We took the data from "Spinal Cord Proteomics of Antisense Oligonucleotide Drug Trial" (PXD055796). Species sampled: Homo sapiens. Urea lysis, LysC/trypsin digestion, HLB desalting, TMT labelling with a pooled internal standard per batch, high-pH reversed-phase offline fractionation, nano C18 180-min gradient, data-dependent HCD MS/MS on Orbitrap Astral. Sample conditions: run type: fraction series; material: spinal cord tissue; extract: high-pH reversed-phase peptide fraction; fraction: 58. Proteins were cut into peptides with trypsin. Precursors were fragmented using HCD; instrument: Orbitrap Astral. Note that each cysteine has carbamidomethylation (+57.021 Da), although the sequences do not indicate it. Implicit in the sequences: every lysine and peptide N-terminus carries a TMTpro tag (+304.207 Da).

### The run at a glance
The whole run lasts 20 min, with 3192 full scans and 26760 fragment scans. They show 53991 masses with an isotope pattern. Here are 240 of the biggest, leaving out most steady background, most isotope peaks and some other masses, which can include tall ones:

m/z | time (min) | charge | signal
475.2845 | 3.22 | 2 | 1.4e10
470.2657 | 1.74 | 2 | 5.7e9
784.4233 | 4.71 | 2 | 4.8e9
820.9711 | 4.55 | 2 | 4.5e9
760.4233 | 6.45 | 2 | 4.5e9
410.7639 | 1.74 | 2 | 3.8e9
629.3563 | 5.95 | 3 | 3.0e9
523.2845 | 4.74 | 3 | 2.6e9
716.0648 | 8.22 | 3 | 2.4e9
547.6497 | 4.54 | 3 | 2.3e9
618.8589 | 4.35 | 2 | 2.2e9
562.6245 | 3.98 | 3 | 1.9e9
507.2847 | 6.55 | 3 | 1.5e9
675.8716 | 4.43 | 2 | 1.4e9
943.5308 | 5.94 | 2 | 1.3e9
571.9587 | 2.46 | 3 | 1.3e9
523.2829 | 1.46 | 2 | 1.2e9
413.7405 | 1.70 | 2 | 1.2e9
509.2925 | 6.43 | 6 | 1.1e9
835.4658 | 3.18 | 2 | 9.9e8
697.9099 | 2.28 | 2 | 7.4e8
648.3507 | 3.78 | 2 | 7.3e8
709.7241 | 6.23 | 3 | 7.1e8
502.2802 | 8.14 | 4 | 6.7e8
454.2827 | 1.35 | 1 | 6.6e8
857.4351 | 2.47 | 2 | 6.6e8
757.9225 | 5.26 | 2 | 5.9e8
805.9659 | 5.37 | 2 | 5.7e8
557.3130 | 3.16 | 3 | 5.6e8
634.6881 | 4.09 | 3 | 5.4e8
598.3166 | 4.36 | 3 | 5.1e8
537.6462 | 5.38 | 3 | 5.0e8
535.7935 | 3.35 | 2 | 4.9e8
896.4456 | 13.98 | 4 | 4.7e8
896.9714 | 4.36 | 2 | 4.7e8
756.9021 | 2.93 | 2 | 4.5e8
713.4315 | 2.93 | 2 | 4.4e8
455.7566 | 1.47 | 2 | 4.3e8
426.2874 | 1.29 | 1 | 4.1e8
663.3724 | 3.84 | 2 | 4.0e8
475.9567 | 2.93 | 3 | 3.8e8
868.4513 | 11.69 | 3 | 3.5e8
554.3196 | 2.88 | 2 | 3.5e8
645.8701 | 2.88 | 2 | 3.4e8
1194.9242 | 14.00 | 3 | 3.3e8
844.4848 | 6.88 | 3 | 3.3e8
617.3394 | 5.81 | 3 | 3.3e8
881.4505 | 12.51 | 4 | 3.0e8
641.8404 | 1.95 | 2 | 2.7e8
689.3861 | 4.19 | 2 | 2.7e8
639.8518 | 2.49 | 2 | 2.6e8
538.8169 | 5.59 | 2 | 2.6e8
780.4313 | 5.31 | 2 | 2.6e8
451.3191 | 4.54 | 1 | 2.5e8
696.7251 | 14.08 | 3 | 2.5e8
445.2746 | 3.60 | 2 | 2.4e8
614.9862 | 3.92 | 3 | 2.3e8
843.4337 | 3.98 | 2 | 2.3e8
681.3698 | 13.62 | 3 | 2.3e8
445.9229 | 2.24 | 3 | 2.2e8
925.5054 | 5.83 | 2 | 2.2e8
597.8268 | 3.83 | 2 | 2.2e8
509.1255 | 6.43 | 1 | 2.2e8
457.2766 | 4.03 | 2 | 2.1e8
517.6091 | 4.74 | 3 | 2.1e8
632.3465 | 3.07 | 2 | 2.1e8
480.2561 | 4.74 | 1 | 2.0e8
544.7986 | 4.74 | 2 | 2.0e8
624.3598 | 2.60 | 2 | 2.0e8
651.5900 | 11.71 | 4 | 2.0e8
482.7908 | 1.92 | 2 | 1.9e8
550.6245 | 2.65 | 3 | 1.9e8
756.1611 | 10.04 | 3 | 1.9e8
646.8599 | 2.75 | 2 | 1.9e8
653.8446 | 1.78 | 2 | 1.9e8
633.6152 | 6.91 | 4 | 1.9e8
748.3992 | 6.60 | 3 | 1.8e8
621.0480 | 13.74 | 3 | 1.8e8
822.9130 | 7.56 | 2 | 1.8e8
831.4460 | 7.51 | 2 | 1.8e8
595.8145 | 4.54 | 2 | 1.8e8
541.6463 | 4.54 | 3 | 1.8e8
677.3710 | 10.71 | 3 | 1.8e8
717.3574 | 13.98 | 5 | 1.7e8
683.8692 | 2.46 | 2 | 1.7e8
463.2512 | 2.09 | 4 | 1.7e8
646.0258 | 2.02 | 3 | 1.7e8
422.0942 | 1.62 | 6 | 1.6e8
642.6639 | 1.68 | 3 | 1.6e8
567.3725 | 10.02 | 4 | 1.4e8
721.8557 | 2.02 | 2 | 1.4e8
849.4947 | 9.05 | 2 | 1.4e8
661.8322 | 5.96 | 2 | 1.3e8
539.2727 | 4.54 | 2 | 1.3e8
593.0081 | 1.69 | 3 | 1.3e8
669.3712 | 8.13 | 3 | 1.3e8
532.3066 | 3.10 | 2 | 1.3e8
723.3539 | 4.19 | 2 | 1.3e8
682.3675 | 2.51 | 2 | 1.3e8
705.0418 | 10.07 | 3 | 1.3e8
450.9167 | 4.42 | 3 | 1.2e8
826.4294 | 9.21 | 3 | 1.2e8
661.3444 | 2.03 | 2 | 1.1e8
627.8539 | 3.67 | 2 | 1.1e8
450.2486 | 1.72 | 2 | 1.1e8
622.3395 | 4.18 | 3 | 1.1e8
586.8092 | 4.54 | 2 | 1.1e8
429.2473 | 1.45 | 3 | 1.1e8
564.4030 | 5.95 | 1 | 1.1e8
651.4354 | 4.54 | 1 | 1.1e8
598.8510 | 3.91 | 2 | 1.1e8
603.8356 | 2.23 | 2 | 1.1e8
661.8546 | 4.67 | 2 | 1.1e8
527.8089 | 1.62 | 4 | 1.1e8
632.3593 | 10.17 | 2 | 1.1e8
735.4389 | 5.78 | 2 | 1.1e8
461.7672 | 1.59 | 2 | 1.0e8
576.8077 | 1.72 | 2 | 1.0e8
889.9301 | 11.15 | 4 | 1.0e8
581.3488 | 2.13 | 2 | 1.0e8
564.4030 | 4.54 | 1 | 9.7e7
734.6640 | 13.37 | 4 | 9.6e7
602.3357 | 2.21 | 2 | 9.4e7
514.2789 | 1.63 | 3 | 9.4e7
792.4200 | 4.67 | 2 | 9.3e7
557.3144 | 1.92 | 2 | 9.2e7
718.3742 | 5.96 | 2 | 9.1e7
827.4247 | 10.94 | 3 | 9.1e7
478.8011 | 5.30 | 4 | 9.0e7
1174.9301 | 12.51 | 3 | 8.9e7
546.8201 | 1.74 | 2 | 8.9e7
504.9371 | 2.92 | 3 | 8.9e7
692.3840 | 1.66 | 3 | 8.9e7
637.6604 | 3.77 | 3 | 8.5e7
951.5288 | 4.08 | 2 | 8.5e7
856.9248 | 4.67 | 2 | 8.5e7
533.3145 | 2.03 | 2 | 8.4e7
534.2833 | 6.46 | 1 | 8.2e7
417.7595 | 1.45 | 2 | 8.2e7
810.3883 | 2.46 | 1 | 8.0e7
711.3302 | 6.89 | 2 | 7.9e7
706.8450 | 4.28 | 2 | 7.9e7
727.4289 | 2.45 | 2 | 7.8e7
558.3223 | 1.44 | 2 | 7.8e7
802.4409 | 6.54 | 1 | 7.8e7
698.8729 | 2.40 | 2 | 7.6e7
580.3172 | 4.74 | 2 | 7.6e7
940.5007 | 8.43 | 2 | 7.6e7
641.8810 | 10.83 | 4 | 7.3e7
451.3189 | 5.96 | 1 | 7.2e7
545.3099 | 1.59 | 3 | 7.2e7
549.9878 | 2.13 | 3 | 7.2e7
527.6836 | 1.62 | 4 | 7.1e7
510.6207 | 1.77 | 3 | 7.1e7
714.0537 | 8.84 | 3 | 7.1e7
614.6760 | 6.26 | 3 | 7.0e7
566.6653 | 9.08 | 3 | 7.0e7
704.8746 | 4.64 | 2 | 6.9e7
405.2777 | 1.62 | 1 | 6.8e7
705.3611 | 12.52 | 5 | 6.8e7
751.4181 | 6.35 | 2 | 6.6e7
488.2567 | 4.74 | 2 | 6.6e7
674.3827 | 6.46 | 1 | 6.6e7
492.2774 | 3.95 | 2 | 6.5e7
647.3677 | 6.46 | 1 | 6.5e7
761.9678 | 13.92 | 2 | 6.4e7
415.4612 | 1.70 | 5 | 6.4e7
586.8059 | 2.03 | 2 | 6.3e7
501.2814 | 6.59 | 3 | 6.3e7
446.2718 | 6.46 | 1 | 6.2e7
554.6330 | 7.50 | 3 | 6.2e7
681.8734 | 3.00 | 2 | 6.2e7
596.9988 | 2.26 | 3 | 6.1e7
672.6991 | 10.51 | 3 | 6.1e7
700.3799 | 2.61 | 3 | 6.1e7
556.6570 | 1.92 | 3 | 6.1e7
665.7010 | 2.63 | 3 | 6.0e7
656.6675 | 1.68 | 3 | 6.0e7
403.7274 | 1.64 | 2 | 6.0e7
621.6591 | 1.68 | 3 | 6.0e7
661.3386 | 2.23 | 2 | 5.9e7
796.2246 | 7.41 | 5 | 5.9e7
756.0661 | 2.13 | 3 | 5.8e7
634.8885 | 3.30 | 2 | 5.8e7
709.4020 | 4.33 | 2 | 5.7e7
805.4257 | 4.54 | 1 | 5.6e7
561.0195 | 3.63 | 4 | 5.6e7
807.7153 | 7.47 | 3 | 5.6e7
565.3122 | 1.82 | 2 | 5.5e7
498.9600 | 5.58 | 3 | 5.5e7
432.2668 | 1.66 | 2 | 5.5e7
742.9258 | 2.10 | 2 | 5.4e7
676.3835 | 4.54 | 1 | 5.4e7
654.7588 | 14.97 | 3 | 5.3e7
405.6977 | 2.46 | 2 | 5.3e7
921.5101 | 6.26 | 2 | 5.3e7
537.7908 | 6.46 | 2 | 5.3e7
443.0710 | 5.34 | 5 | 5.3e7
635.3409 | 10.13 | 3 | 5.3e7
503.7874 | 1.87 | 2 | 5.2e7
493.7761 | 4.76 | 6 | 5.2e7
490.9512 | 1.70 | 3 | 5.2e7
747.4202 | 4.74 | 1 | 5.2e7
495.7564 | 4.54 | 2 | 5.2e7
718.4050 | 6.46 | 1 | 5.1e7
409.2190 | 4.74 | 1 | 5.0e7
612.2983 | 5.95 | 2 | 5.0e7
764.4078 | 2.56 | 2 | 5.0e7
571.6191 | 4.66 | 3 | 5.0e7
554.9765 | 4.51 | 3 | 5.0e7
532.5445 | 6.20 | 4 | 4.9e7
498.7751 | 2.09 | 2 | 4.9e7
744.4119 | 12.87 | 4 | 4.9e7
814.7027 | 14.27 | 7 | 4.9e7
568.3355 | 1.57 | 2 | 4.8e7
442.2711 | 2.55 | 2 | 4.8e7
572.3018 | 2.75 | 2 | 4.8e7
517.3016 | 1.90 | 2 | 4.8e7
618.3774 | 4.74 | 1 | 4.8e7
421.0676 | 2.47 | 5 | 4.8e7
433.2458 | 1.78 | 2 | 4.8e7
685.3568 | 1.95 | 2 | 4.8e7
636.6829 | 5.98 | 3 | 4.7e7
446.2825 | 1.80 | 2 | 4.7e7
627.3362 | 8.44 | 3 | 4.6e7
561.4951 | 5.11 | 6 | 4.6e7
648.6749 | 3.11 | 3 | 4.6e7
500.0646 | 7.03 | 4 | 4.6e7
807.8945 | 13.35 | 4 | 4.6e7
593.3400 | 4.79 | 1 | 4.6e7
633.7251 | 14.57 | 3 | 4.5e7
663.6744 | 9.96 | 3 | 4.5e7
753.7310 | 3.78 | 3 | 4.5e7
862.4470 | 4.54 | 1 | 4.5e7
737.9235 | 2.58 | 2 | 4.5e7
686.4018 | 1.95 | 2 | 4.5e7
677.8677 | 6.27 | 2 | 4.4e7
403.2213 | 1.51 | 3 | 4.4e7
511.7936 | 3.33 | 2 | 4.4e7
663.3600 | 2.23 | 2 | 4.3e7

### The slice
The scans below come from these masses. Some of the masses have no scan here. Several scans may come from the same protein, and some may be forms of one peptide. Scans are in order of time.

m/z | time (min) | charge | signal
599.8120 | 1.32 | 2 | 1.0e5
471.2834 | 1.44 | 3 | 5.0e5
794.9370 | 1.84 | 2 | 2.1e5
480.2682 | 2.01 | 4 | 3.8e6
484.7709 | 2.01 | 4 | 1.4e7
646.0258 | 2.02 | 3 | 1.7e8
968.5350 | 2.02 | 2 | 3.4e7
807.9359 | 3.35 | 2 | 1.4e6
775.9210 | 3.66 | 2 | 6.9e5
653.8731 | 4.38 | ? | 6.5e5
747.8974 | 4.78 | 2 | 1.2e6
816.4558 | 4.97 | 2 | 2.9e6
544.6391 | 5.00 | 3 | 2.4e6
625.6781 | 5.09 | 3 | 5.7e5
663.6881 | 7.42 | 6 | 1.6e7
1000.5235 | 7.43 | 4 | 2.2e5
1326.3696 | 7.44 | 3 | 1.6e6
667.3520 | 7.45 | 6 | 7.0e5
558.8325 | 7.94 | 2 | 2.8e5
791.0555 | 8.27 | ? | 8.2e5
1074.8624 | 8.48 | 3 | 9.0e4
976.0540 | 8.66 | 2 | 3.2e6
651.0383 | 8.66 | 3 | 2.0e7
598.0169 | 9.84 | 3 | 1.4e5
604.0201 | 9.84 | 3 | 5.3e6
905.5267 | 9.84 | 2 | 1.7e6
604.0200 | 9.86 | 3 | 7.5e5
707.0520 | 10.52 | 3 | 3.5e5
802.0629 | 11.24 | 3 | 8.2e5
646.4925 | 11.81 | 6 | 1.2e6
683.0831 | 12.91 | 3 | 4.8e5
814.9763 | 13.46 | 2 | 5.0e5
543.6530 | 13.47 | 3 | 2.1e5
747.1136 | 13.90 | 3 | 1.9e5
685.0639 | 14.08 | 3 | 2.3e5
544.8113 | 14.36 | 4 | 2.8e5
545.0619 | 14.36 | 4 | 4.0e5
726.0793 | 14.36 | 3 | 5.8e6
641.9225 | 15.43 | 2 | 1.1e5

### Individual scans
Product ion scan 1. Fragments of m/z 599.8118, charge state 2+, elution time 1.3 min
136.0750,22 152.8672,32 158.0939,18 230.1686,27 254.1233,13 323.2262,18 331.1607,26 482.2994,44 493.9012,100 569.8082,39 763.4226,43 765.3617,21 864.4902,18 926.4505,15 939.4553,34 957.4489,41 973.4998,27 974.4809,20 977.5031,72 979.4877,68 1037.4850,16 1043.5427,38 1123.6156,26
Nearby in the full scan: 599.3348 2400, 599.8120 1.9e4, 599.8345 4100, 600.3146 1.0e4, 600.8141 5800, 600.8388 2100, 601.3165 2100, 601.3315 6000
Suggested sequence: unassigned

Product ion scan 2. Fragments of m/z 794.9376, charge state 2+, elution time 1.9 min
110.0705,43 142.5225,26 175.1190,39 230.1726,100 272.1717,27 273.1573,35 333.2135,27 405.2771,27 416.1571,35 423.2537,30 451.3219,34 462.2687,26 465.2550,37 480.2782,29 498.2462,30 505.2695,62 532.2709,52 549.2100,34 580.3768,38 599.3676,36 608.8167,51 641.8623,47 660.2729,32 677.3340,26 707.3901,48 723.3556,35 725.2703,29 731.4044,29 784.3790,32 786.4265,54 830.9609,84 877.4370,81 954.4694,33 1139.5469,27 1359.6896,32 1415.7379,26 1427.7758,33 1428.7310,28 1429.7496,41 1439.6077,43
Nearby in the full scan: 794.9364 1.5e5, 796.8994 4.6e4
Suggested sequence: SSLDGSESAK (prob. 0.50); MQPRSERPAGR (prob. 0.05)
Protein: Probable G-protein coupled receptor 162 (GPR162, Q16538), if the peptide is right
Peak identities (first sequence): 451.3219 y1, 707.3901 b4, 786.4265 precursor-NH3++

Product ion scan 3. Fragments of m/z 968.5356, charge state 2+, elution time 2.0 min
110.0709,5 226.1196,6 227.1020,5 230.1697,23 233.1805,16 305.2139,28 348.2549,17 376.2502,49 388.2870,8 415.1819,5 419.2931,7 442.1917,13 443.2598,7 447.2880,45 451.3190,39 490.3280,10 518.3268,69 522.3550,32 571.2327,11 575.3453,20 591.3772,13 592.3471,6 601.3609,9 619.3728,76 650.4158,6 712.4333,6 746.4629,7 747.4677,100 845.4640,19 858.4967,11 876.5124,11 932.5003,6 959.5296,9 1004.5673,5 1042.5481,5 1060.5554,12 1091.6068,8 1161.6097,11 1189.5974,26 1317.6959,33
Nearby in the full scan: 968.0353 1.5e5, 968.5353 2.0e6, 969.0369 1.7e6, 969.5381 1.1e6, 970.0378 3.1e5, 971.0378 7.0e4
Suggested sequence: AAATPESQEPQAK (prob. 0.99)
Protein: MARCKS-related protein (MARCKSL1, P49006)
Peak identities: 226.1196 PQ internal, 227.1020 PE internal, 305.2139 tag ion, 348.2549 a1, 376.2502 b1, 415.1819 TPES internal, 419.2931 a2, 442.1917 PESQ internal, 447.2880 b2, 451.3190 y1, 490.3280 a3, 518.3268 b3, 522.3550 y2, 571.2327 PESQE internal, 591.3772 a4, 601.3609 b4-H2O, 619.3728 b4, 650.4158 y3, 747.4677 y4, 845.4640 b6, 858.4967 y5-H2O, 876.5124 y5, 932.5003 b7, 959.5296 precursor-H2O++, 1004.5673 y6, 1042.5481 b8-H2O, 1060.5554 b8, 1091.6068 y7, 1161.6097 a9, 1189.5974 b9, 1317.6959 y9

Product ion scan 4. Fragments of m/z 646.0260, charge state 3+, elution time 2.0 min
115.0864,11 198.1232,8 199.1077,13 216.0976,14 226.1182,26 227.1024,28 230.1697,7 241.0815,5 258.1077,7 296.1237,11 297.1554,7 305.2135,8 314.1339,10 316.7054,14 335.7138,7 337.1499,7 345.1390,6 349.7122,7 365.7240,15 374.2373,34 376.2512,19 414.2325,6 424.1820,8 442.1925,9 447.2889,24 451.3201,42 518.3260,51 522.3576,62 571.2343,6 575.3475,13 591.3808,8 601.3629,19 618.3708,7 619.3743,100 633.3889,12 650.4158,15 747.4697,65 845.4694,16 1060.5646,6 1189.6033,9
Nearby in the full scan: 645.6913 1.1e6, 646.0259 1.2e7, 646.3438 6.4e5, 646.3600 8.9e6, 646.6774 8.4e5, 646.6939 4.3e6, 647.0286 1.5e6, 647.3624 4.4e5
Same neutral mass as scan 3, at another charge and at about the same time. Recurring here: that scan's b4, b6, b8, b9, y1, y2, y3 and y4.
Suggested sequence: AAATPESQEPQAK (prob. 0.99)
Protein: MARCKS-related protein (MARCKSL1, P49006)
Peak identities: 198.1232 PQ-CO internal, 199.1077 TP internal, 216.0976 SQ internal, 226.1182 PQ internal, 227.1024 PE internal, 258.1077 QE internal, 296.1237 PES-H2O internal, 297.1554 PQA internal, 305.2135 tag ion, 314.1339 PES internal, 345.1390 ESQ internal, 365.7240 y4-NH3++, 374.2373 y4++, 376.2512 b1, 442.1925 PESQ internal, 447.2889 b2, 451.3201 y1, 518.3260 b3, 522.3576 y2, 571.2343 PESQE internal, 591.3808 a4, 601.3629 b4-H2O, 619.3743 b4, 633.3889 y3-NH3, 650.4158 y3, 747.4697 y4, 845.4694 b6, 1060.5646 b8, 1189.6033 b9

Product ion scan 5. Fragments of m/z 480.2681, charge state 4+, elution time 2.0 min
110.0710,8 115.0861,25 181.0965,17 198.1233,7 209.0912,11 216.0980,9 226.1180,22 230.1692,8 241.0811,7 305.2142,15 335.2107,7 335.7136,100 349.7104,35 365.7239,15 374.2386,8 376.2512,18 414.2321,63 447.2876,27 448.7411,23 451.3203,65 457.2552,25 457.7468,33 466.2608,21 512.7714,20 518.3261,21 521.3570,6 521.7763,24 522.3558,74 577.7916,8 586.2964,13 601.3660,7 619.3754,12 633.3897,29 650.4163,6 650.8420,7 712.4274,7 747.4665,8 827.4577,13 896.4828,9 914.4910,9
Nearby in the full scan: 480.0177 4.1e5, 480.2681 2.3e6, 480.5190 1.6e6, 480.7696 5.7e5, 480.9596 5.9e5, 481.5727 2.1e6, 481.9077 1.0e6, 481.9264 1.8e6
Compared with scan 4, the neutral mass is about 18.01 Da lighter. The peaks in common include scan 4's b2, b3, b4, y1, y2, y3, y4 and y4++. Moved by the same mass: scan 4's b6 to 827.4577.
Suggested sequence: AAATPE(-h2o)SQEPQAK (prob. 0.75); AAAT(-h2o)PESQEPQAK (prob. 0.05); AAATPES(-h2o)QEPQAK (prob. 0.05)
Protein: MARCKS-related protein (MARCKSL1, P49006)
Peak identities (first sequence): 305.2142 tag ion, 365.7239 y4-NH3++, 374.2386 y4++, 376.2512 b1, 447.2876 b2, 451.3203 y1, 518.3261 b3, 522.3558 y2, 601.3660 b4-H2O, 619.3754 b4, 633.3897 y3-NH3, 650.4163 y3, 747.4665 y4, 827.4577 b6, 896.4828 b7-H2O, 914.4910 b7

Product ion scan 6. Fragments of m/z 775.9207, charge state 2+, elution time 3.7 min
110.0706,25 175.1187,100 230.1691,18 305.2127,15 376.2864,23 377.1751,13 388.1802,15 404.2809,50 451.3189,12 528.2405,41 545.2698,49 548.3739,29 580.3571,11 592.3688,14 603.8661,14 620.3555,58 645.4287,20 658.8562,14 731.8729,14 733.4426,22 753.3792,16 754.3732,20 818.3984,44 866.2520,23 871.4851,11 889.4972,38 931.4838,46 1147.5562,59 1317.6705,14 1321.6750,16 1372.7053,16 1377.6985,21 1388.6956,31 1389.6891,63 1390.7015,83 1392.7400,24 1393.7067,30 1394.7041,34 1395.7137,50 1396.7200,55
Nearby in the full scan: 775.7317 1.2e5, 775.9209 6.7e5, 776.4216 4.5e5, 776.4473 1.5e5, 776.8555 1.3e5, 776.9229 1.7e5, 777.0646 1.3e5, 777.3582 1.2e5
Suggested sequence: VSEISSVPASDR (prob. 0.99)
Protein: Sacsin (SACS, Q9NZJ4)
Peak identities: 175.1187 y1, 305.2127 tag ion, 376.2864 a1, 377.1751 y3, 404.2809 b1, 528.2405 y5-NH3, 545.2698 y5, 592.3688 a3, 620.3555 b3, 733.4426 b4, 818.3984 y8, 889.4972 b6-H2O, 931.4838 y9, 1147.5562 y11

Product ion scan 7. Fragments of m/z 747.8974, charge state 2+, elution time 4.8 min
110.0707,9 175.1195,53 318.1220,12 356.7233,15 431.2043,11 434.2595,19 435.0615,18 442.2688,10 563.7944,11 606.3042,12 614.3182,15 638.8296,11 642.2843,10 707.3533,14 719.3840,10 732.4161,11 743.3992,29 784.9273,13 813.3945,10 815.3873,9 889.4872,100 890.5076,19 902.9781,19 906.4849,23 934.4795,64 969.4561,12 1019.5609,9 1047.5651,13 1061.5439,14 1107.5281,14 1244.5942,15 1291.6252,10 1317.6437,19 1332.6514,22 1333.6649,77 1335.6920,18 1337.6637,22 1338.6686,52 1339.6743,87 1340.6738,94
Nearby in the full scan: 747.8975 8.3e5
Suggested sequence: EGDTVQLLCR (prob. 0.99)
Protein: Basal cell adhesion molecule (BCAM, P50895)
Peak identities: 175.1195 y1, 318.1220 y2-NH3, 431.2043 y3-NH3, 434.2595 b1, 442.2688 TVQL internal, 606.3042 b3, 707.3533 b4, 889.4872 y7, 906.4849 a6, 934.4795 b6, 1047.5651 b7, 1061.5439 y9

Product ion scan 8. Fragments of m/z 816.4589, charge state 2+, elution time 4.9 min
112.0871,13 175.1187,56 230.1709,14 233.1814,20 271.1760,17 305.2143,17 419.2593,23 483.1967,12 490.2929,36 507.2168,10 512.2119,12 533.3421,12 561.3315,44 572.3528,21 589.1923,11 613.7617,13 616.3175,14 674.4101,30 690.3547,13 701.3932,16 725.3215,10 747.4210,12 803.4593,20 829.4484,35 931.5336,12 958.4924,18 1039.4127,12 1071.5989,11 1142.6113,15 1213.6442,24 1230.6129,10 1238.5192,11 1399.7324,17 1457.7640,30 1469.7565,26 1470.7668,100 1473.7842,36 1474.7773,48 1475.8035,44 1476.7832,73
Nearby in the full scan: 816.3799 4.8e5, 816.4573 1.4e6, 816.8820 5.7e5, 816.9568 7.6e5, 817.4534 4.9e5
Suggested sequence: NAALEQENGLLR (prob. 0.99)
Protein: TSC22 domain family protein 4 (TSC22D4, Q9Y3Q8)
Peak identities: 112.0871 Imm-R-NH3, 175.1187 y1, 271.1760 y2-NH3, 305.2143 tag ion, 419.2593 b1, 490.2929 b2, 533.3421 a3, 561.3315 b3, 572.3528 y5, 674.4101 b4, 701.3932 y6, 803.4593 b5, 829.4484 y7, 931.5336 b6, 958.4924 y8, 1071.5989 y9, 1142.6113 y10, 1213.6442 y11, 1457.7640 b11

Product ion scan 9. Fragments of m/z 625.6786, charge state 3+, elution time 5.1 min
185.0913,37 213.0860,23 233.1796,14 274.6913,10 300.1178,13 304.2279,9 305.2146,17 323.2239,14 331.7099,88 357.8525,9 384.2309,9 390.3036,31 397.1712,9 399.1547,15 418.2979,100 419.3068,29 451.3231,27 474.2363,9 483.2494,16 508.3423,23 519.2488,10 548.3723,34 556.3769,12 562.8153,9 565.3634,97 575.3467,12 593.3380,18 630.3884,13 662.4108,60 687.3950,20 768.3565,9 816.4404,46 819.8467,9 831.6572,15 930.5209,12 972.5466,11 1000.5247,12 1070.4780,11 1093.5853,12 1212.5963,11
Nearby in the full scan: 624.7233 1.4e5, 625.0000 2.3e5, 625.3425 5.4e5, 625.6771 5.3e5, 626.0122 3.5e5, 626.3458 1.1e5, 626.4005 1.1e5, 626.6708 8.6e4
Suggested sequence: LPN(deam)GEPSPDPGGK at M+1 (prob. 0.35)
Protein: TSC22 domain family protein 4 (TSC22D4, Q9Y3Q8), if the peptide is right
Peak identities: 185.0913 PS internal, 213.0860 PN(deam) internal, 300.1178 SPD internal, 305.2146 tag ion, 331.7099 y4++, 390.3036 a1, 397.1712 PSPD internal, 418.2979 b1, 451.3231 y1, 508.3423 y2, 565.3634 y3, 630.3884 b3, 662.4108 y4, 687.3950 b4, 816.4404 b5, 1000.5247 b7, 1212.5963 b9

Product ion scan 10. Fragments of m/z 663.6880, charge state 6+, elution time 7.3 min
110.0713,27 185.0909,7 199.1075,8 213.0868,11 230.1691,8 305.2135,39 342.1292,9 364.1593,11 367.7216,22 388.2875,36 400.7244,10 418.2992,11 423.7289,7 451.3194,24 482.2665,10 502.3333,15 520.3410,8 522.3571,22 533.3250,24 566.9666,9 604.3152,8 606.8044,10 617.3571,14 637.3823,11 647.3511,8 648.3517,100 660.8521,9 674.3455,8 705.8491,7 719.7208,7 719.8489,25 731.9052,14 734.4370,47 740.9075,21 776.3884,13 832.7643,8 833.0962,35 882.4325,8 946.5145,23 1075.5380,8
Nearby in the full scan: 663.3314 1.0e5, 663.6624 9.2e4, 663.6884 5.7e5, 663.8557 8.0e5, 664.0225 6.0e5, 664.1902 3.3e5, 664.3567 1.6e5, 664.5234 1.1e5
Suggested sequence: IDDPTDSKPEDWDKPEHIPDPDAK (prob. 0.90)
Protein: Calreticulin (CALR, P27797)
Peak identities: 110.0713 Imm-H, 185.0909 DP-CO internal, 199.1075 PT internal, 213.0868 DP internal, 305.2135 tag ion, 342.1292 PED internal, 364.1593 PEH internal, 367.7216 y4++, 418.2992 b1, 451.3194 y1, 502.3333 SK-H2O internal, 520.3410 SK internal, 522.3571 y2, 533.3250 b2, 637.3823 y3, 648.3517 b3, 660.8521 precursor-NH3^6, 731.9052 b8-H2O++, 734.4370 y4, 740.9075 b8++, 833.0962 y16+++, 946.5145 y6, 1075.5380 PEDWDK internal

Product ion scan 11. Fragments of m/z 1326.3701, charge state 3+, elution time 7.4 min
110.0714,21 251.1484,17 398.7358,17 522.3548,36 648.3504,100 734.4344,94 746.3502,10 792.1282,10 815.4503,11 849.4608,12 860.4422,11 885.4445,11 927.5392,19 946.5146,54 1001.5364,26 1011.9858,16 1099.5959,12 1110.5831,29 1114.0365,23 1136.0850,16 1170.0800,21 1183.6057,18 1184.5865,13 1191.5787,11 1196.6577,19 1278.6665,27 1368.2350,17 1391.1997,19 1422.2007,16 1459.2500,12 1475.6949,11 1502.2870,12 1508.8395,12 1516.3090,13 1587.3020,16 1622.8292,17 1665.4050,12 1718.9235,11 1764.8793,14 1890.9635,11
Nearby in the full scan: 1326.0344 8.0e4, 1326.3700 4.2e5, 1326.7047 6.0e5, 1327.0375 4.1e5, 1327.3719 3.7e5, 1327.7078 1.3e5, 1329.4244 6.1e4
The same neutral mass as scan 10, in a different charge state and at about the same time. Recurring here: that scan's b3, y2, y4 and y6.
Suggested sequence: IDDPTDSKPEDWDKPEHIPDPDAK (prob. 0.90)
Protein: Calreticulin (CALR, P27797)
Peak identities: 110.0714 Imm-H, 251.1484 HI internal, 522.3548 y2, 648.3504 b3, 734.4344 y4, 849.4608 y5, 946.5146 y6, 1110.5831 y21+++, 1136.0850 y14++, 1196.6577 y8

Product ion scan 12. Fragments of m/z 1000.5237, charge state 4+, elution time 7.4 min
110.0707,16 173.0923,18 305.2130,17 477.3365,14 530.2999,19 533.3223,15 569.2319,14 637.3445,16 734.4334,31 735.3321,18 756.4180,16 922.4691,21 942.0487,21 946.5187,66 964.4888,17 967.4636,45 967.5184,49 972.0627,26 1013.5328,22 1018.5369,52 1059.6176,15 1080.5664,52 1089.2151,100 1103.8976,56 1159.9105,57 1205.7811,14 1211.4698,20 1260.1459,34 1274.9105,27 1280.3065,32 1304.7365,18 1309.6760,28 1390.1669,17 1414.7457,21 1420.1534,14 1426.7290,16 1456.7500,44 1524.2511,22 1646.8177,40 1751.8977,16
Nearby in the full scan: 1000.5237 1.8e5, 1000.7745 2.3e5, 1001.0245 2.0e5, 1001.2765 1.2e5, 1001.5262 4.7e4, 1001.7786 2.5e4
Suggested sequence: IDDPTDSKPEDWDKPEHIPDPDAK + a sodium ion in place of a proton (+21.982 Da) (site open) (prob. 0.35)
Protein: Calreticulin (CALR, P27797), if the peptide is right
Peak identities: 110.0707 Imm-H, 305.2130 tag ion, 530.2999 y7++, 533.3223 b2, 734.4334 y4, 922.4691 b11++, 946.5187 y6, 1013.5328 y18+++, 1018.5369 b18+++, 1059.6176 y7, 1089.2151 b20+++, 1159.9105 b22+++, 1260.1459 y16++

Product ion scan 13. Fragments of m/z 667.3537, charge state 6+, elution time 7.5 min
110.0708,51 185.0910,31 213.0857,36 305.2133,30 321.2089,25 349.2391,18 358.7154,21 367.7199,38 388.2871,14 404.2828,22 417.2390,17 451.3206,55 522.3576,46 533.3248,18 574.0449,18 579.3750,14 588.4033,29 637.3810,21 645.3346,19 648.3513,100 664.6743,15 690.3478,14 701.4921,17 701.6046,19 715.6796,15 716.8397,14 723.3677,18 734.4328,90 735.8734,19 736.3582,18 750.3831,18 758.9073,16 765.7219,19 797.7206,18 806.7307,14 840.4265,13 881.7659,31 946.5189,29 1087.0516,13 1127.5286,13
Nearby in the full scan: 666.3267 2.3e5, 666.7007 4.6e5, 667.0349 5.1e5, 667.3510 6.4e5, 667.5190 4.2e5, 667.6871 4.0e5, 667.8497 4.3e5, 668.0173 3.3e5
Suggested sequence: IDDPTDSKPEDWDKPEHIPDPDAK + a sodium ion in place of a proton (+21.982 Da) (site open) (prob. 0.40)
Protein: Calreticulin (CALR, P27797), if the peptide is right
Peak identities: 110.0708 Imm-H, 185.0910 DP-CO internal, 213.0857 DP internal, 305.2133 tag ion, 358.7154 y4-H2O++, 367.7199 y4++, 451.3206 y1, 522.3576 y2, 533.3248 b2, 637.3810 y3, 648.3513 b3, 734.4328 y4, 840.4265 y16+++, 946.5189 y6

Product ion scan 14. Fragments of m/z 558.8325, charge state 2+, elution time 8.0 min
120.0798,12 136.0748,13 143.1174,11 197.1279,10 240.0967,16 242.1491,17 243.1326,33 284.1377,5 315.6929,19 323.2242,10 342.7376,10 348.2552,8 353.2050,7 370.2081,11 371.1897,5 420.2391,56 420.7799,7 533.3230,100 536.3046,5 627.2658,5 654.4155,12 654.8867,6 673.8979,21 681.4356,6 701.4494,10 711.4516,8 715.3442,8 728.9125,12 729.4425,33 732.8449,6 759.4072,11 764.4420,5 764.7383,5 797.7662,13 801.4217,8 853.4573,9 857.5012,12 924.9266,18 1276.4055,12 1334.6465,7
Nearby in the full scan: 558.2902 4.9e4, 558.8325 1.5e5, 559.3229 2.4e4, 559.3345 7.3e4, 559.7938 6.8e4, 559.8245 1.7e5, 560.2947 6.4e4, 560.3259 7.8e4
Suggested sequence: DIPVQQI (prob. 0.95)
Protein: Sacsin (SACS, Q9NZJ4)
Peak identities: 197.1279 PV internal, 242.1491 y2-H2O, 243.1326 y2-NH3, 370.2081 y3-H2O, 371.1897 y3-NH3, 420.2391 b1, 533.3230 b2, 701.4494 a4, 729.4425 b4, 857.5012 b5

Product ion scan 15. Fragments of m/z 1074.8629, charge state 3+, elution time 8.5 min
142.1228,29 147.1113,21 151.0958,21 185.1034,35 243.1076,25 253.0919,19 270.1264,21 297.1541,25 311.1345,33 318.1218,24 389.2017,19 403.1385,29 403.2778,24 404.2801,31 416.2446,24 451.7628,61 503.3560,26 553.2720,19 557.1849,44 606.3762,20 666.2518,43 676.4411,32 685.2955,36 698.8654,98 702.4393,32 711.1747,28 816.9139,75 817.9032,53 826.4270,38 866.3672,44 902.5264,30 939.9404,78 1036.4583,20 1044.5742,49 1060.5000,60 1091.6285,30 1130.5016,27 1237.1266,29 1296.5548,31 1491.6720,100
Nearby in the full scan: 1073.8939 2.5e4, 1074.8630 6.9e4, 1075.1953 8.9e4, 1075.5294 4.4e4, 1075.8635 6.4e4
Suggested sequence: VVAQEAQSLGGQCVPVVCDSSQESEVR (prob. 0.60)
Protein: Dehydrogenase/reductase SDR family member 1 (DHRS1, Q96LJ7), if the peptide is right
Peak identities: 404.2801 b1, 503.3560 b2, 702.4393 b4, 902.5264 b6, 1036.4583 y9, 1491.6720 y13

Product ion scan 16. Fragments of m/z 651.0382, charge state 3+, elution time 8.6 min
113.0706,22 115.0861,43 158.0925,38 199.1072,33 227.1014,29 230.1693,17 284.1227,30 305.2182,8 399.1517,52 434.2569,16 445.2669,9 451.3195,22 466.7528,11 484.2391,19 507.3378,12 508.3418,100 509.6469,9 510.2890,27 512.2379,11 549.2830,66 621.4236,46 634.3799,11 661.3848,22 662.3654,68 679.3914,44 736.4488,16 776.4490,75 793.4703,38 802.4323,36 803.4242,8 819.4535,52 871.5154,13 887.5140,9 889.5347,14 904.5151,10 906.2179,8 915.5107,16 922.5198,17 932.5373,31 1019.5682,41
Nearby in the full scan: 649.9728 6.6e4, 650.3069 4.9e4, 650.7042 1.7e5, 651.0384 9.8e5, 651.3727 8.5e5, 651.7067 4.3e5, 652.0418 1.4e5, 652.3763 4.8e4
Suggested sequence: EDLR(cit)LPEGDLGK (prob. 0.90)
Protein: Eukaryotic translation initiation factor 5A-1 (EIF5A, P63241) (or a close relative)
Peak identities: 199.1072 PE-CO internal, 227.1014 PE internal, 284.1227 PEG internal, 399.1517 PEGD internal, 434.2569 b1, 451.3195 y1, 508.3418 y2, 510.2890 y7++, 512.2379 PEGDL internal, 549.2830 b2, 621.4236 y3, 634.3799 a3, 662.3654 b3, 736.4488 y4, 776.4490 y5-NH3, 793.4703 y5, 802.4323 b4-NH3, 819.4535 b4, 904.5151 y6-H2O, 915.5107 b5-NH3, 922.5198 y6, 932.5373 b5, 1019.5682 y7

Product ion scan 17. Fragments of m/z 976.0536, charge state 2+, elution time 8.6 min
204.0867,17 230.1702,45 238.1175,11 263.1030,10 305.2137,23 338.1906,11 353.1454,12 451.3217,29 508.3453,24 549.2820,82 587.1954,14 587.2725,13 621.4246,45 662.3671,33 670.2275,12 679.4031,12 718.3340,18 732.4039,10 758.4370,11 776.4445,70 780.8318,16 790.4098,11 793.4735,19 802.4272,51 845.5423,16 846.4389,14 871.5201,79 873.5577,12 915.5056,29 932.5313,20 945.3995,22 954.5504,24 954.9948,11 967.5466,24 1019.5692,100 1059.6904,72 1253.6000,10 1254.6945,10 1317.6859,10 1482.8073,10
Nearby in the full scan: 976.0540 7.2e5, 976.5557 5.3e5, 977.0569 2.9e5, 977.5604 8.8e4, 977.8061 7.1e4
Same neutral mass as scan 16, in a different charge state and at about the same time. Recurring here: scan 16's b2, b3, b5, y1, y2, y3, y5 and y7.
Suggested sequence: EDLR(cit)LPEGDLGK (prob. 0.90)
Protein: Eukaryotic translation initiation factor 5A-1 (EIF5A, P63241) (or a close relative)
Peak identities: 305.2137 tag ion, 451.3217 y1, 508.3453 y2, 549.2820 b2, 621.4246 y3, 662.3671 b3, 776.4445 y5-NH3, 793.4735 y5, 802.4272 b4-NH3, 915.5056 b5-NH3, 932.5313 b5, 967.5466 precursor-NH3++, 1019.5692 y7

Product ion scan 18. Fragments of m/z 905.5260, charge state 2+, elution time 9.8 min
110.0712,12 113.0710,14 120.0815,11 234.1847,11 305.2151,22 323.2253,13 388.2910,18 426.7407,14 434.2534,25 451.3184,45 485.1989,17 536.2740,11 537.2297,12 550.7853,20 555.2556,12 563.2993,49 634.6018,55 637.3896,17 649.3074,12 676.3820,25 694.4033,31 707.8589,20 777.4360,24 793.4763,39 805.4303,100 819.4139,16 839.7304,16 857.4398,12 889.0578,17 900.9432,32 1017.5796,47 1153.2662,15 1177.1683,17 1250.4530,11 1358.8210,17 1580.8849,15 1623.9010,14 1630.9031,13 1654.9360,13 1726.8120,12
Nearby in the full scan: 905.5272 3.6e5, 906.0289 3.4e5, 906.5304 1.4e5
Suggested sequence: EELEVLVQDK (prob. 0.99)
Protein: Dihydropyrimidinase-related protein 1 (CRMP1, Q14194)
Peak identities: 305.2151 tag ion, 434.2534 b1, 451.3184 y1, 563.2993 b2, 676.3820 b3, 694.4033 y3, 793.4763 y4, 805.4303 b4, 1017.5796 b6

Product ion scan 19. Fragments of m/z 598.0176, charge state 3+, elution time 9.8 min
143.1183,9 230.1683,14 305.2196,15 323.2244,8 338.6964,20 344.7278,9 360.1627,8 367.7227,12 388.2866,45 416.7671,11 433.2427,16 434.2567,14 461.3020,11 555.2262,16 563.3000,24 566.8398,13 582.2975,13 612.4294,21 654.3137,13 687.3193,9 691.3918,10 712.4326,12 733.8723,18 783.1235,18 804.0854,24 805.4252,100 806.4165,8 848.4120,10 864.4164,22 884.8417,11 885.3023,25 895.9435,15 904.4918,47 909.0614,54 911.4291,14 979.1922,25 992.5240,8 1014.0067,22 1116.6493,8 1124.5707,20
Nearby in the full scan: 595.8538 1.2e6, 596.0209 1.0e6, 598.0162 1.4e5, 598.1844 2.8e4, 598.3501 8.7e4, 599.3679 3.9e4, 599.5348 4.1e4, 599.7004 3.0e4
Relative to scan 18, the neutral mass is about 18.01 Da lighter. The peaks in common include scan 18's b1, b2 and b4.
Suggested sequence: EELEVLVQD(-h2o)K (prob. 0.80)
Protein: Dihydropyrimidinase-related protein 1 (CRMP1, Q14194), if the peptide is right
Peak identities: 338.6964 y3++, 434.2567 b1, 563.3000 b2, 805.4252 b4, 904.4918 b5, 1116.6493 b7

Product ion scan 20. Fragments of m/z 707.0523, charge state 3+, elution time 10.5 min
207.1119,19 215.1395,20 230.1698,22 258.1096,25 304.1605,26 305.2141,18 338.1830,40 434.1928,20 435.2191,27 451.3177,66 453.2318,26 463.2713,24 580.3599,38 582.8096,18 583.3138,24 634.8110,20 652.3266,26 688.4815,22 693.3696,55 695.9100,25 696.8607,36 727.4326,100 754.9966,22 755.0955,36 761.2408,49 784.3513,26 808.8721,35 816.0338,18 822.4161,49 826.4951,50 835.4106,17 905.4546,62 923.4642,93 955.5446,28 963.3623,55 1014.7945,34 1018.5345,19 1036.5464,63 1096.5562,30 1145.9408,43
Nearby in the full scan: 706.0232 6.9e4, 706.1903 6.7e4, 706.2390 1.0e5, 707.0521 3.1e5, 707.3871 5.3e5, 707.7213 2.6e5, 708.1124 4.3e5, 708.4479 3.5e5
Suggested sequence: SATEETLQEVFEK (prob. 0.99)
Protein: Nucleolin (NCL, P19338)
Peak identities: 215.1395 TL internal, 258.1096 QE internal, 305.2141 tag ion, 451.3177 y1, 580.3599 y2, 693.3696 b4, 727.4326 y3, 822.4161 b5, 826.4951 y4, 905.4546 b6-H2O, 923.4642 b6, 955.5446 y5, 1018.5345 b7-H2O, 1036.5464 b7

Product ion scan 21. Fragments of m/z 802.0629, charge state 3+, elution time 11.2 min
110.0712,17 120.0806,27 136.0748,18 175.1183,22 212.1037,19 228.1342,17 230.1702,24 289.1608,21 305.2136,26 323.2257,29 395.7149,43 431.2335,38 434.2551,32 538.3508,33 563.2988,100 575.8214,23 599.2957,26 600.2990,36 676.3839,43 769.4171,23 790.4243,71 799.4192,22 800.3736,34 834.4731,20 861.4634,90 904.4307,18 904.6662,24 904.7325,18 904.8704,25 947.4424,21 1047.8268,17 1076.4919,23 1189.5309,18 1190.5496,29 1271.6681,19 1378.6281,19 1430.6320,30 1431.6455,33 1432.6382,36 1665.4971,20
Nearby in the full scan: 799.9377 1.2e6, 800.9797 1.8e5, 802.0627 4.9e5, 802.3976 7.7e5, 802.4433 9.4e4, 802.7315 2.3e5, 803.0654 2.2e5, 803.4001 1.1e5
Suggested sequence: EELNAISGPNEFAEFYNR (prob. 0.99)
Protein: Splicing factor 3A subunit 3 (SF3A3, Q12874)
Peak identities: 120.0806 Imm-F, 136.0748 Imm-Y, 175.1183 y1, 212.1037 PN internal, 228.1342 LN internal, 289.1608 y2, 305.2136 tag ion, 434.2551 b1, 563.2988 b2, 599.2957 y4, 676.3839 b3, 790.4243 b4, 861.4634 b5, 1189.5309 y9, 1430.6320 y12, 1431.6455 y12 iso1, 1432.6382 y12 iso2

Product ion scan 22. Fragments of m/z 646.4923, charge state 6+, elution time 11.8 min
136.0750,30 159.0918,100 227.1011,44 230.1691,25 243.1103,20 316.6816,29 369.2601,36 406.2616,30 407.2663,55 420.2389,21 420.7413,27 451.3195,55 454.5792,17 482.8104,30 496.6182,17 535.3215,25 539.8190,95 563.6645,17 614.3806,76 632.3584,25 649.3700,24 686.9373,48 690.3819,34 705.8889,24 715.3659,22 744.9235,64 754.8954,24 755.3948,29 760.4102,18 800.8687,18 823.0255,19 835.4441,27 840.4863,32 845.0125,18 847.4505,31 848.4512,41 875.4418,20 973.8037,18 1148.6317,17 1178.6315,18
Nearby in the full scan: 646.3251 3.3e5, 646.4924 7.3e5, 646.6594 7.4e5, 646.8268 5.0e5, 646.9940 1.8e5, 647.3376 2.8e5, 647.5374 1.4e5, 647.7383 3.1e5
Suggested sequence: KPEDWDEEMDGEWEPPVIQNPEYK at M+1 (prob. 0.90)
Protein: Calreticulin (CALR, P27797)
Peak identities: 136.0750 Imm-Y, 159.0918 Imm-W, 227.1011 PE internal, 243.1103 QN internal, 369.2601 b1++, 407.2663 PPVI internal, 420.7413 y4++, 451.3195 y1, 535.3215 PPVIQ internal, 539.8190 b4++, 614.3806 y2, 690.3819 b6++, 744.9235 y10++, 754.8954 b7++, 755.3948 b7++ iso1, 840.4863 y4, 1178.6315 y7-NH3

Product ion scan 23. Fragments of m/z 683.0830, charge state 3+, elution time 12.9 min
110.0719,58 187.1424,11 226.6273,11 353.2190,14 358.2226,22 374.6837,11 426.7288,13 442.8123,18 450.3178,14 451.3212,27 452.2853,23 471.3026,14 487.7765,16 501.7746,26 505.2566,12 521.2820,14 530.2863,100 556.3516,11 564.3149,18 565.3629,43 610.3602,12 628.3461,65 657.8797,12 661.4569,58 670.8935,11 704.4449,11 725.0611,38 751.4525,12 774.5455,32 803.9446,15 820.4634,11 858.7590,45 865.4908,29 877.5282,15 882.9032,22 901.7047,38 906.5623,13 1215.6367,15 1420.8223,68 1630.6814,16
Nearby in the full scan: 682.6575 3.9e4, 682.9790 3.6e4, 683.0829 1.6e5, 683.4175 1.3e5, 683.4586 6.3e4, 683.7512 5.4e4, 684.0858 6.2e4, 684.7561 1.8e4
Suggested sequence: FIWNHGITLPLK (prob. 0.99)
Protein: Transcription initiation factor TFIID subunit 7 (TAF7, Q15545)
Peak identities: 110.0719 Imm-H, 451.3212 y1, 452.2853 b1, 501.7746 b5++, 521.2820 b6-H2O++, 530.2863 b6++, 565.3629 b2, 628.3461 b8-H2O++, 661.4569 y3, 751.4525 b3, 774.5455 y4, 865.4908 b4

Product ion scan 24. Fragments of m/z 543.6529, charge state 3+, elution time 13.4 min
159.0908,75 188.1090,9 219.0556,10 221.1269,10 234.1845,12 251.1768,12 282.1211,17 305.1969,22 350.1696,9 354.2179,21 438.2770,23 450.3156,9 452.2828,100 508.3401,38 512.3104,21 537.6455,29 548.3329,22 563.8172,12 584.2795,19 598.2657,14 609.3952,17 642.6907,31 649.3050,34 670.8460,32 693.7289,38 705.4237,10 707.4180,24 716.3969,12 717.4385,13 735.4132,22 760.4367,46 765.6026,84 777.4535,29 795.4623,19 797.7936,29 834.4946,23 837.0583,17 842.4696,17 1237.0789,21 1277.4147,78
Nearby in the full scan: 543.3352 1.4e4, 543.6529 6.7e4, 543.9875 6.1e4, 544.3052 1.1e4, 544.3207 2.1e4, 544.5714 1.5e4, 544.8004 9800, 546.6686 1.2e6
Suggested sequence: FPWVWTGK (prob. 0.99)
Protein: Sacsin (SACS, Q9NZJ4)
Peak identities: 159.0908 Imm-W, 305.1969 y3++, 452.2828 b1, 508.3401 y2, 537.6455 precursor-H2O+++, 609.3952 y3, 707.4180 a3, 735.4132 b3, 777.4535 y4-H2O, 795.4623 y4

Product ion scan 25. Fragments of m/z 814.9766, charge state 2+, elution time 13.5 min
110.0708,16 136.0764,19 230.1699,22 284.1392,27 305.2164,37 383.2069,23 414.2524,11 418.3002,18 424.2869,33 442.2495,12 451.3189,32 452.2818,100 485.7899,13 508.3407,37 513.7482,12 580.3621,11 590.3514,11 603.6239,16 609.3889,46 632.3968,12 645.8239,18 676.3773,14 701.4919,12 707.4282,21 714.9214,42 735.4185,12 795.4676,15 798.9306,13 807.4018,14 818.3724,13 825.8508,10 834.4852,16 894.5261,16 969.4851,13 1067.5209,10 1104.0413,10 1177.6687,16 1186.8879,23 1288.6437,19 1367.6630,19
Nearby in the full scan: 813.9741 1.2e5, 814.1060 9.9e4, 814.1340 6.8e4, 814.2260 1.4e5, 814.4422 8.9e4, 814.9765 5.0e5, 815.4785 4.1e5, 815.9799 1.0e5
The same neutral mass as scan 24, at another charge and at about the same time. Shared peaks include that scan's b1, b3, y2, y3 and y4.
Suggested sequence: FPWVWTGK (prob. 0.99)
Protein: Sacsin (SACS, Q9NZJ4)
Peak identities: 284.1392 PW internal, 305.2164 tag ion, 383.2069 PWV internal, 424.2869 a1, 451.3189 y1, 452.2818 b1, 508.3407 y2, 609.3889 y3, 735.4185 b3, 795.4676 y4, 834.4852 b4, 1177.6687 y7

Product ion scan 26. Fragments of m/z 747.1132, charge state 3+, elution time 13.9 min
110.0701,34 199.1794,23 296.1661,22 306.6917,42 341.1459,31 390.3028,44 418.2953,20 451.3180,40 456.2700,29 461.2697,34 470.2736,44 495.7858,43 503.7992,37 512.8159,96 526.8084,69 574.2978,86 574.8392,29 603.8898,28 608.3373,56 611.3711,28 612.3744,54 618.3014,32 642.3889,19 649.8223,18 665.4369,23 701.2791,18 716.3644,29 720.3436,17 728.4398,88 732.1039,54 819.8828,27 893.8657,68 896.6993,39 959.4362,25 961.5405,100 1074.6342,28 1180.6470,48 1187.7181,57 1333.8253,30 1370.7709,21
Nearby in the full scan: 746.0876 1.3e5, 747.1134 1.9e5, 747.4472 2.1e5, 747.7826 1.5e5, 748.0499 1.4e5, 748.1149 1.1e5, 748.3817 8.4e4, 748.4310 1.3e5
Suggested sequence: LGHVNNILISAVLPTAFR (prob. 0.90)
Protein: Ganglioside-induced differentiation-associated protein 1 (GDAP1, Q8TB36)
Peak identities: 110.0701 Imm-H, 296.1661 y5++, 306.6917 b3++, 390.3028 a1, 418.2953 b1, 461.2697 b6-H2O++, 470.2736 b6++, 526.8084 b7++, 574.2978 y5-NH3, 574.8392 b8-NH3++, 612.3744 b3, 642.3889 y12-NH3++, 961.5405 y9, 1074.6342 y10, 1187.7181 y11

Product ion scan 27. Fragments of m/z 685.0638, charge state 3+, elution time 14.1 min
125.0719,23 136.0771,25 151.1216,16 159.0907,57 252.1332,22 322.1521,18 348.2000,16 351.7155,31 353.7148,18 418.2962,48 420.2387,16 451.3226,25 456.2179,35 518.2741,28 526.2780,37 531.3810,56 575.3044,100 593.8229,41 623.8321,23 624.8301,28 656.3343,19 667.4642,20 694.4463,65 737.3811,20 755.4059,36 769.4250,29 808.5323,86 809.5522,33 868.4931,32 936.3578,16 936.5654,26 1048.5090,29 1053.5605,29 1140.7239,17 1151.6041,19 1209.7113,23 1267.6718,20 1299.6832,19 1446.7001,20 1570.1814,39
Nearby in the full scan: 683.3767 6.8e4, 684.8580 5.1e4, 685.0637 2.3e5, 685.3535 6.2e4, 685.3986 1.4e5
Suggested sequence: LIYLPPPWGTCK (prob. 0.99)
Protein: Acid-sensing ion channel 1 (ASIC1, P78348)
Peak identities: 136.0771 Imm-Y, 159.0907 Imm-W, 418.2962 b1, 451.3226 y1, 518.2741 y6-NH3++, 531.3810 b2, 575.3044 y7++, 623.8321 y8++, 694.4463 b3, 769.4250 y4

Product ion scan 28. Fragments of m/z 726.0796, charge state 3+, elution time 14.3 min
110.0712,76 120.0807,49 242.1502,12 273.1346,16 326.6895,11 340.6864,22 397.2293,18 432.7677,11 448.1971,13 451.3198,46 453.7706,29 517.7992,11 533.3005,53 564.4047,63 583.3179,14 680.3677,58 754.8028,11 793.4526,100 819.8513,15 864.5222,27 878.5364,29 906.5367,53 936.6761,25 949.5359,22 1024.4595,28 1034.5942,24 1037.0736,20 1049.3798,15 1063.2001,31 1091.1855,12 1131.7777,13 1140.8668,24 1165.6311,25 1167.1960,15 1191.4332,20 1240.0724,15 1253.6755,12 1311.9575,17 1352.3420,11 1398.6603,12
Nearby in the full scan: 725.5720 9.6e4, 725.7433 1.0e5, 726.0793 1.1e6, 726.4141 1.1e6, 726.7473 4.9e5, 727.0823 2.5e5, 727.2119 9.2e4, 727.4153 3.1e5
Suggested sequence: NNFLIQMFHYIK (prob. 0.99)
Protein: Aspartoacylase (ASPA, P45381)
Peak identities: 110.0712 Imm-H, 120.0807 Imm-F, 242.1502 IQ internal, 432.7677 y4++, 448.1971 FHY internal, 451.3198 y1, 533.3005 b2, 564.4047 y2, 680.3677 b3, 793.4526 b4, 864.5222 y4, 878.5364 a5, 906.5367 b5, 1034.5942 b6, 1165.6311 b7, 1253.6755 y7-NH3

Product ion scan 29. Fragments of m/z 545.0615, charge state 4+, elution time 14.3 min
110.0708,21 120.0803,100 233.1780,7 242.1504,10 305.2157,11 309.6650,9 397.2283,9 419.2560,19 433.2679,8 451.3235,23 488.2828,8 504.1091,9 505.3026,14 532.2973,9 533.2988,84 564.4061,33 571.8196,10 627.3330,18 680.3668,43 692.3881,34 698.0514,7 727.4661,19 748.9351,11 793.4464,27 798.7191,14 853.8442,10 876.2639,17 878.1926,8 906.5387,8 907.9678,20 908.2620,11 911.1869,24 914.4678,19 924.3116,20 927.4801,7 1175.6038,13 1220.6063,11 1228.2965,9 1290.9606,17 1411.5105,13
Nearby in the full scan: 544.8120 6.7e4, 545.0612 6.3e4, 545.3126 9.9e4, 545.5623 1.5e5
Suggested sequence: NNFLIQMFHYIK at M+1 (prob. 0.99)
Protein: Aspartoacylase (ASPA, P45381)
Peak identities: 110.0708 Imm-H, 120.0803 Imm-F, 242.1504 IQ internal, 305.2157 tag ion, 419.2560 b1, 451.3235 y1, 488.2828 NFLI internal, 505.3026 a2, 533.2988 b2, 564.4061 y2, 571.8196 y6++, 627.3330 y7-NH3++, 680.3668 b3, 692.3881 y8++, 727.4661 y3, 748.9351 y9++, 793.4464 b4, 906.5387 b5

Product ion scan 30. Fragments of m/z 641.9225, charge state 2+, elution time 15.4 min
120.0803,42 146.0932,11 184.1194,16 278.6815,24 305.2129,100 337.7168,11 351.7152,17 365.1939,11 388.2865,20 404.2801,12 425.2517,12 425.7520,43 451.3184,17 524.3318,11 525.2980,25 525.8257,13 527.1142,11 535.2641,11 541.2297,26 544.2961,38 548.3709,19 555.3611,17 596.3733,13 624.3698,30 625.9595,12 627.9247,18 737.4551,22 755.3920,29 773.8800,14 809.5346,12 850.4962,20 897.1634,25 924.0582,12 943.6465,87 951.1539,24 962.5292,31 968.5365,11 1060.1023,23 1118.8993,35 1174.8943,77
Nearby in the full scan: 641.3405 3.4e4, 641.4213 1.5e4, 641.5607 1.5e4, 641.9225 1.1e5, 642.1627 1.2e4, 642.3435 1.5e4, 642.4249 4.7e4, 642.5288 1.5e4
Suggested sequence: LIRPRAPR (prob. 0.50)
Protein: Isoform 3 of GTPase IMAP family member 6 (GIMAP6, Q6P9H5-3), if the peptide is right
Peak identities: 305.2129 tag ion, 596.3733 y5

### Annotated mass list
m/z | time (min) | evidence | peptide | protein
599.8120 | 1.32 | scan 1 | no label | -
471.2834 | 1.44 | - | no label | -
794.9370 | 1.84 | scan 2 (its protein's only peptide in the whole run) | SSLDGSESAK (only a guess) | GPR162, if the peptide is right (rests on one peptide)
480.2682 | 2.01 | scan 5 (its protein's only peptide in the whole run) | AAATPE(-h2o)SQEPQAK (site uncertain) | MARCKSL1 (rests on one peptide)
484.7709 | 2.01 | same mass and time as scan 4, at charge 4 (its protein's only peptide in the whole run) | AAATPESQEPQAK | MARCKSL1 (rests on one peptide)
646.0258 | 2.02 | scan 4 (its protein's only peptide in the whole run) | AAATPESQEPQAK | MARCKSL1 (rests on one peptide)
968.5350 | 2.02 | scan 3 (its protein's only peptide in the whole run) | AAATPESQEPQAK | MARCKSL1 (rests on one peptide)
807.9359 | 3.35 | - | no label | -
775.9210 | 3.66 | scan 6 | VSEISSVPASDR | SACS
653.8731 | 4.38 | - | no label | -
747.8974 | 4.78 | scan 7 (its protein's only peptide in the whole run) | EGDTVQLLCR | BCAM (rests on one peptide)
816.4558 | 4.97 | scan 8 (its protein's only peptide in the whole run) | NAALEQENGLLR | TSC22D4 (rests on one peptide)
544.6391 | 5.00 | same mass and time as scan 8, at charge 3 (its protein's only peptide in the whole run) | NAALEQENGLLR | TSC22D4 (rests on one peptide)
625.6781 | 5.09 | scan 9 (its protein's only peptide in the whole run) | LPN(deam)GEPSPDPGGK at M+1 (only a guess) | TSC22D4, if the peptide is right (rests on one peptide)
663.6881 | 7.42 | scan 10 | IDDPTDSKPEDWDKPEHIPDPDAK | CALR
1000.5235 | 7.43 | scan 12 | IDDPTDSKPEDWDKPEHIPDPDAK with a sodium ion in place of a proton (+21.982 Da) (unlocalised) (only a guess) | CALR, if the peptide is right
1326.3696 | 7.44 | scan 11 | IDDPTDSKPEDWDKPEHIPDPDAK | CALR
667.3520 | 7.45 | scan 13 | IDDPTDSKPEDWDKPEHIPDPDAK with a sodium ion in place of a proton (+21.982 Da); the site is not settled (only a guess) | CALR, if the peptide is right
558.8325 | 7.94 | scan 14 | DIPVQQI | SACS
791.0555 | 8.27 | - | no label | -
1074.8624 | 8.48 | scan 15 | VVAQEAQSLGGQCVPVVCDSSQESEVR (uncertain) | DHRS1, if the peptide is right
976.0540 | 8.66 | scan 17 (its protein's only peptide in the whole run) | EDLR(cit)LPEGDLGK | EIF5A (or a close relative) (rests on one peptide)
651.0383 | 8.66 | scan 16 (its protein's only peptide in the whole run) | EDLR(cit)LPEGDLGK | EIF5A (or a close relative) (rests on one peptide)
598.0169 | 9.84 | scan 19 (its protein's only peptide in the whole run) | EELEVLVQD(-h2o)K (uncertain) | CRMP1, if the peptide is right (rests on one peptide)
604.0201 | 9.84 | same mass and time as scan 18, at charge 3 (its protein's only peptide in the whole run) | EELEVLVQDK | CRMP1 (rests on one peptide)
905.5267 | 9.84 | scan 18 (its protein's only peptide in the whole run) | EELEVLVQDK | CRMP1 (rests on one peptide)
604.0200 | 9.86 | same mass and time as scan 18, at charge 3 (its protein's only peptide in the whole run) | EELEVLVQDK | CRMP1 (rests on one peptide)
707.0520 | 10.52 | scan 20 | SATEETLQEVFEK | NCL
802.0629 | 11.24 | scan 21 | EELNAISGPNEFAEFYNR | SF3A3
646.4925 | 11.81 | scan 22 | KPEDWDEEMDGEWEPPVIQNPEYK at M+1 | CALR
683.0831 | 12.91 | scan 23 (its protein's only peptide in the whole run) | FIWNHGITLPLK | TAF7 (rests on one peptide)
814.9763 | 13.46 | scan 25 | FPWVWTGK | SACS
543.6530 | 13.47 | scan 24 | FPWVWTGK | SACS
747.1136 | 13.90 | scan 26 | LGHVNNILISAVLPTAFR | GDAP1
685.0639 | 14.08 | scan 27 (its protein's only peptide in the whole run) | LIYLPPPWGTCK | ASIC1 (rests on one peptide)
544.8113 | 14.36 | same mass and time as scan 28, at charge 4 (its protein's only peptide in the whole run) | NNFLIQMFHYIK | ASPA (rests on one peptide)
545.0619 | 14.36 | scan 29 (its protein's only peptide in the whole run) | NNFLIQMFHYIK at M+1 | ASPA (rests on one peptide)
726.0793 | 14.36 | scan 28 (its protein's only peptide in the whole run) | NNFLIQMFHYIK | ASPA (rests on one peptide)
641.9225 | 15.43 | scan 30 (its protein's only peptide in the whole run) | LIRPRAPR (uncertain) | GIMAP6, if the peptide is right (rests on one peptide)

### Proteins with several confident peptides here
- Scans 6, 14, 24 and 25: 3 peptides of Sacsin (SACS, Q9NZJ4). These scans cover residues 1275-1282, 2710-2721 and 2796-2802 of its 4579 residues.
- Scans 10, 11 and 22: 2 peptides of Calreticulin (CALR, P27797). These scans cover residues 225-272 of its 417 residues. Scans 12 and 13 may belong here too.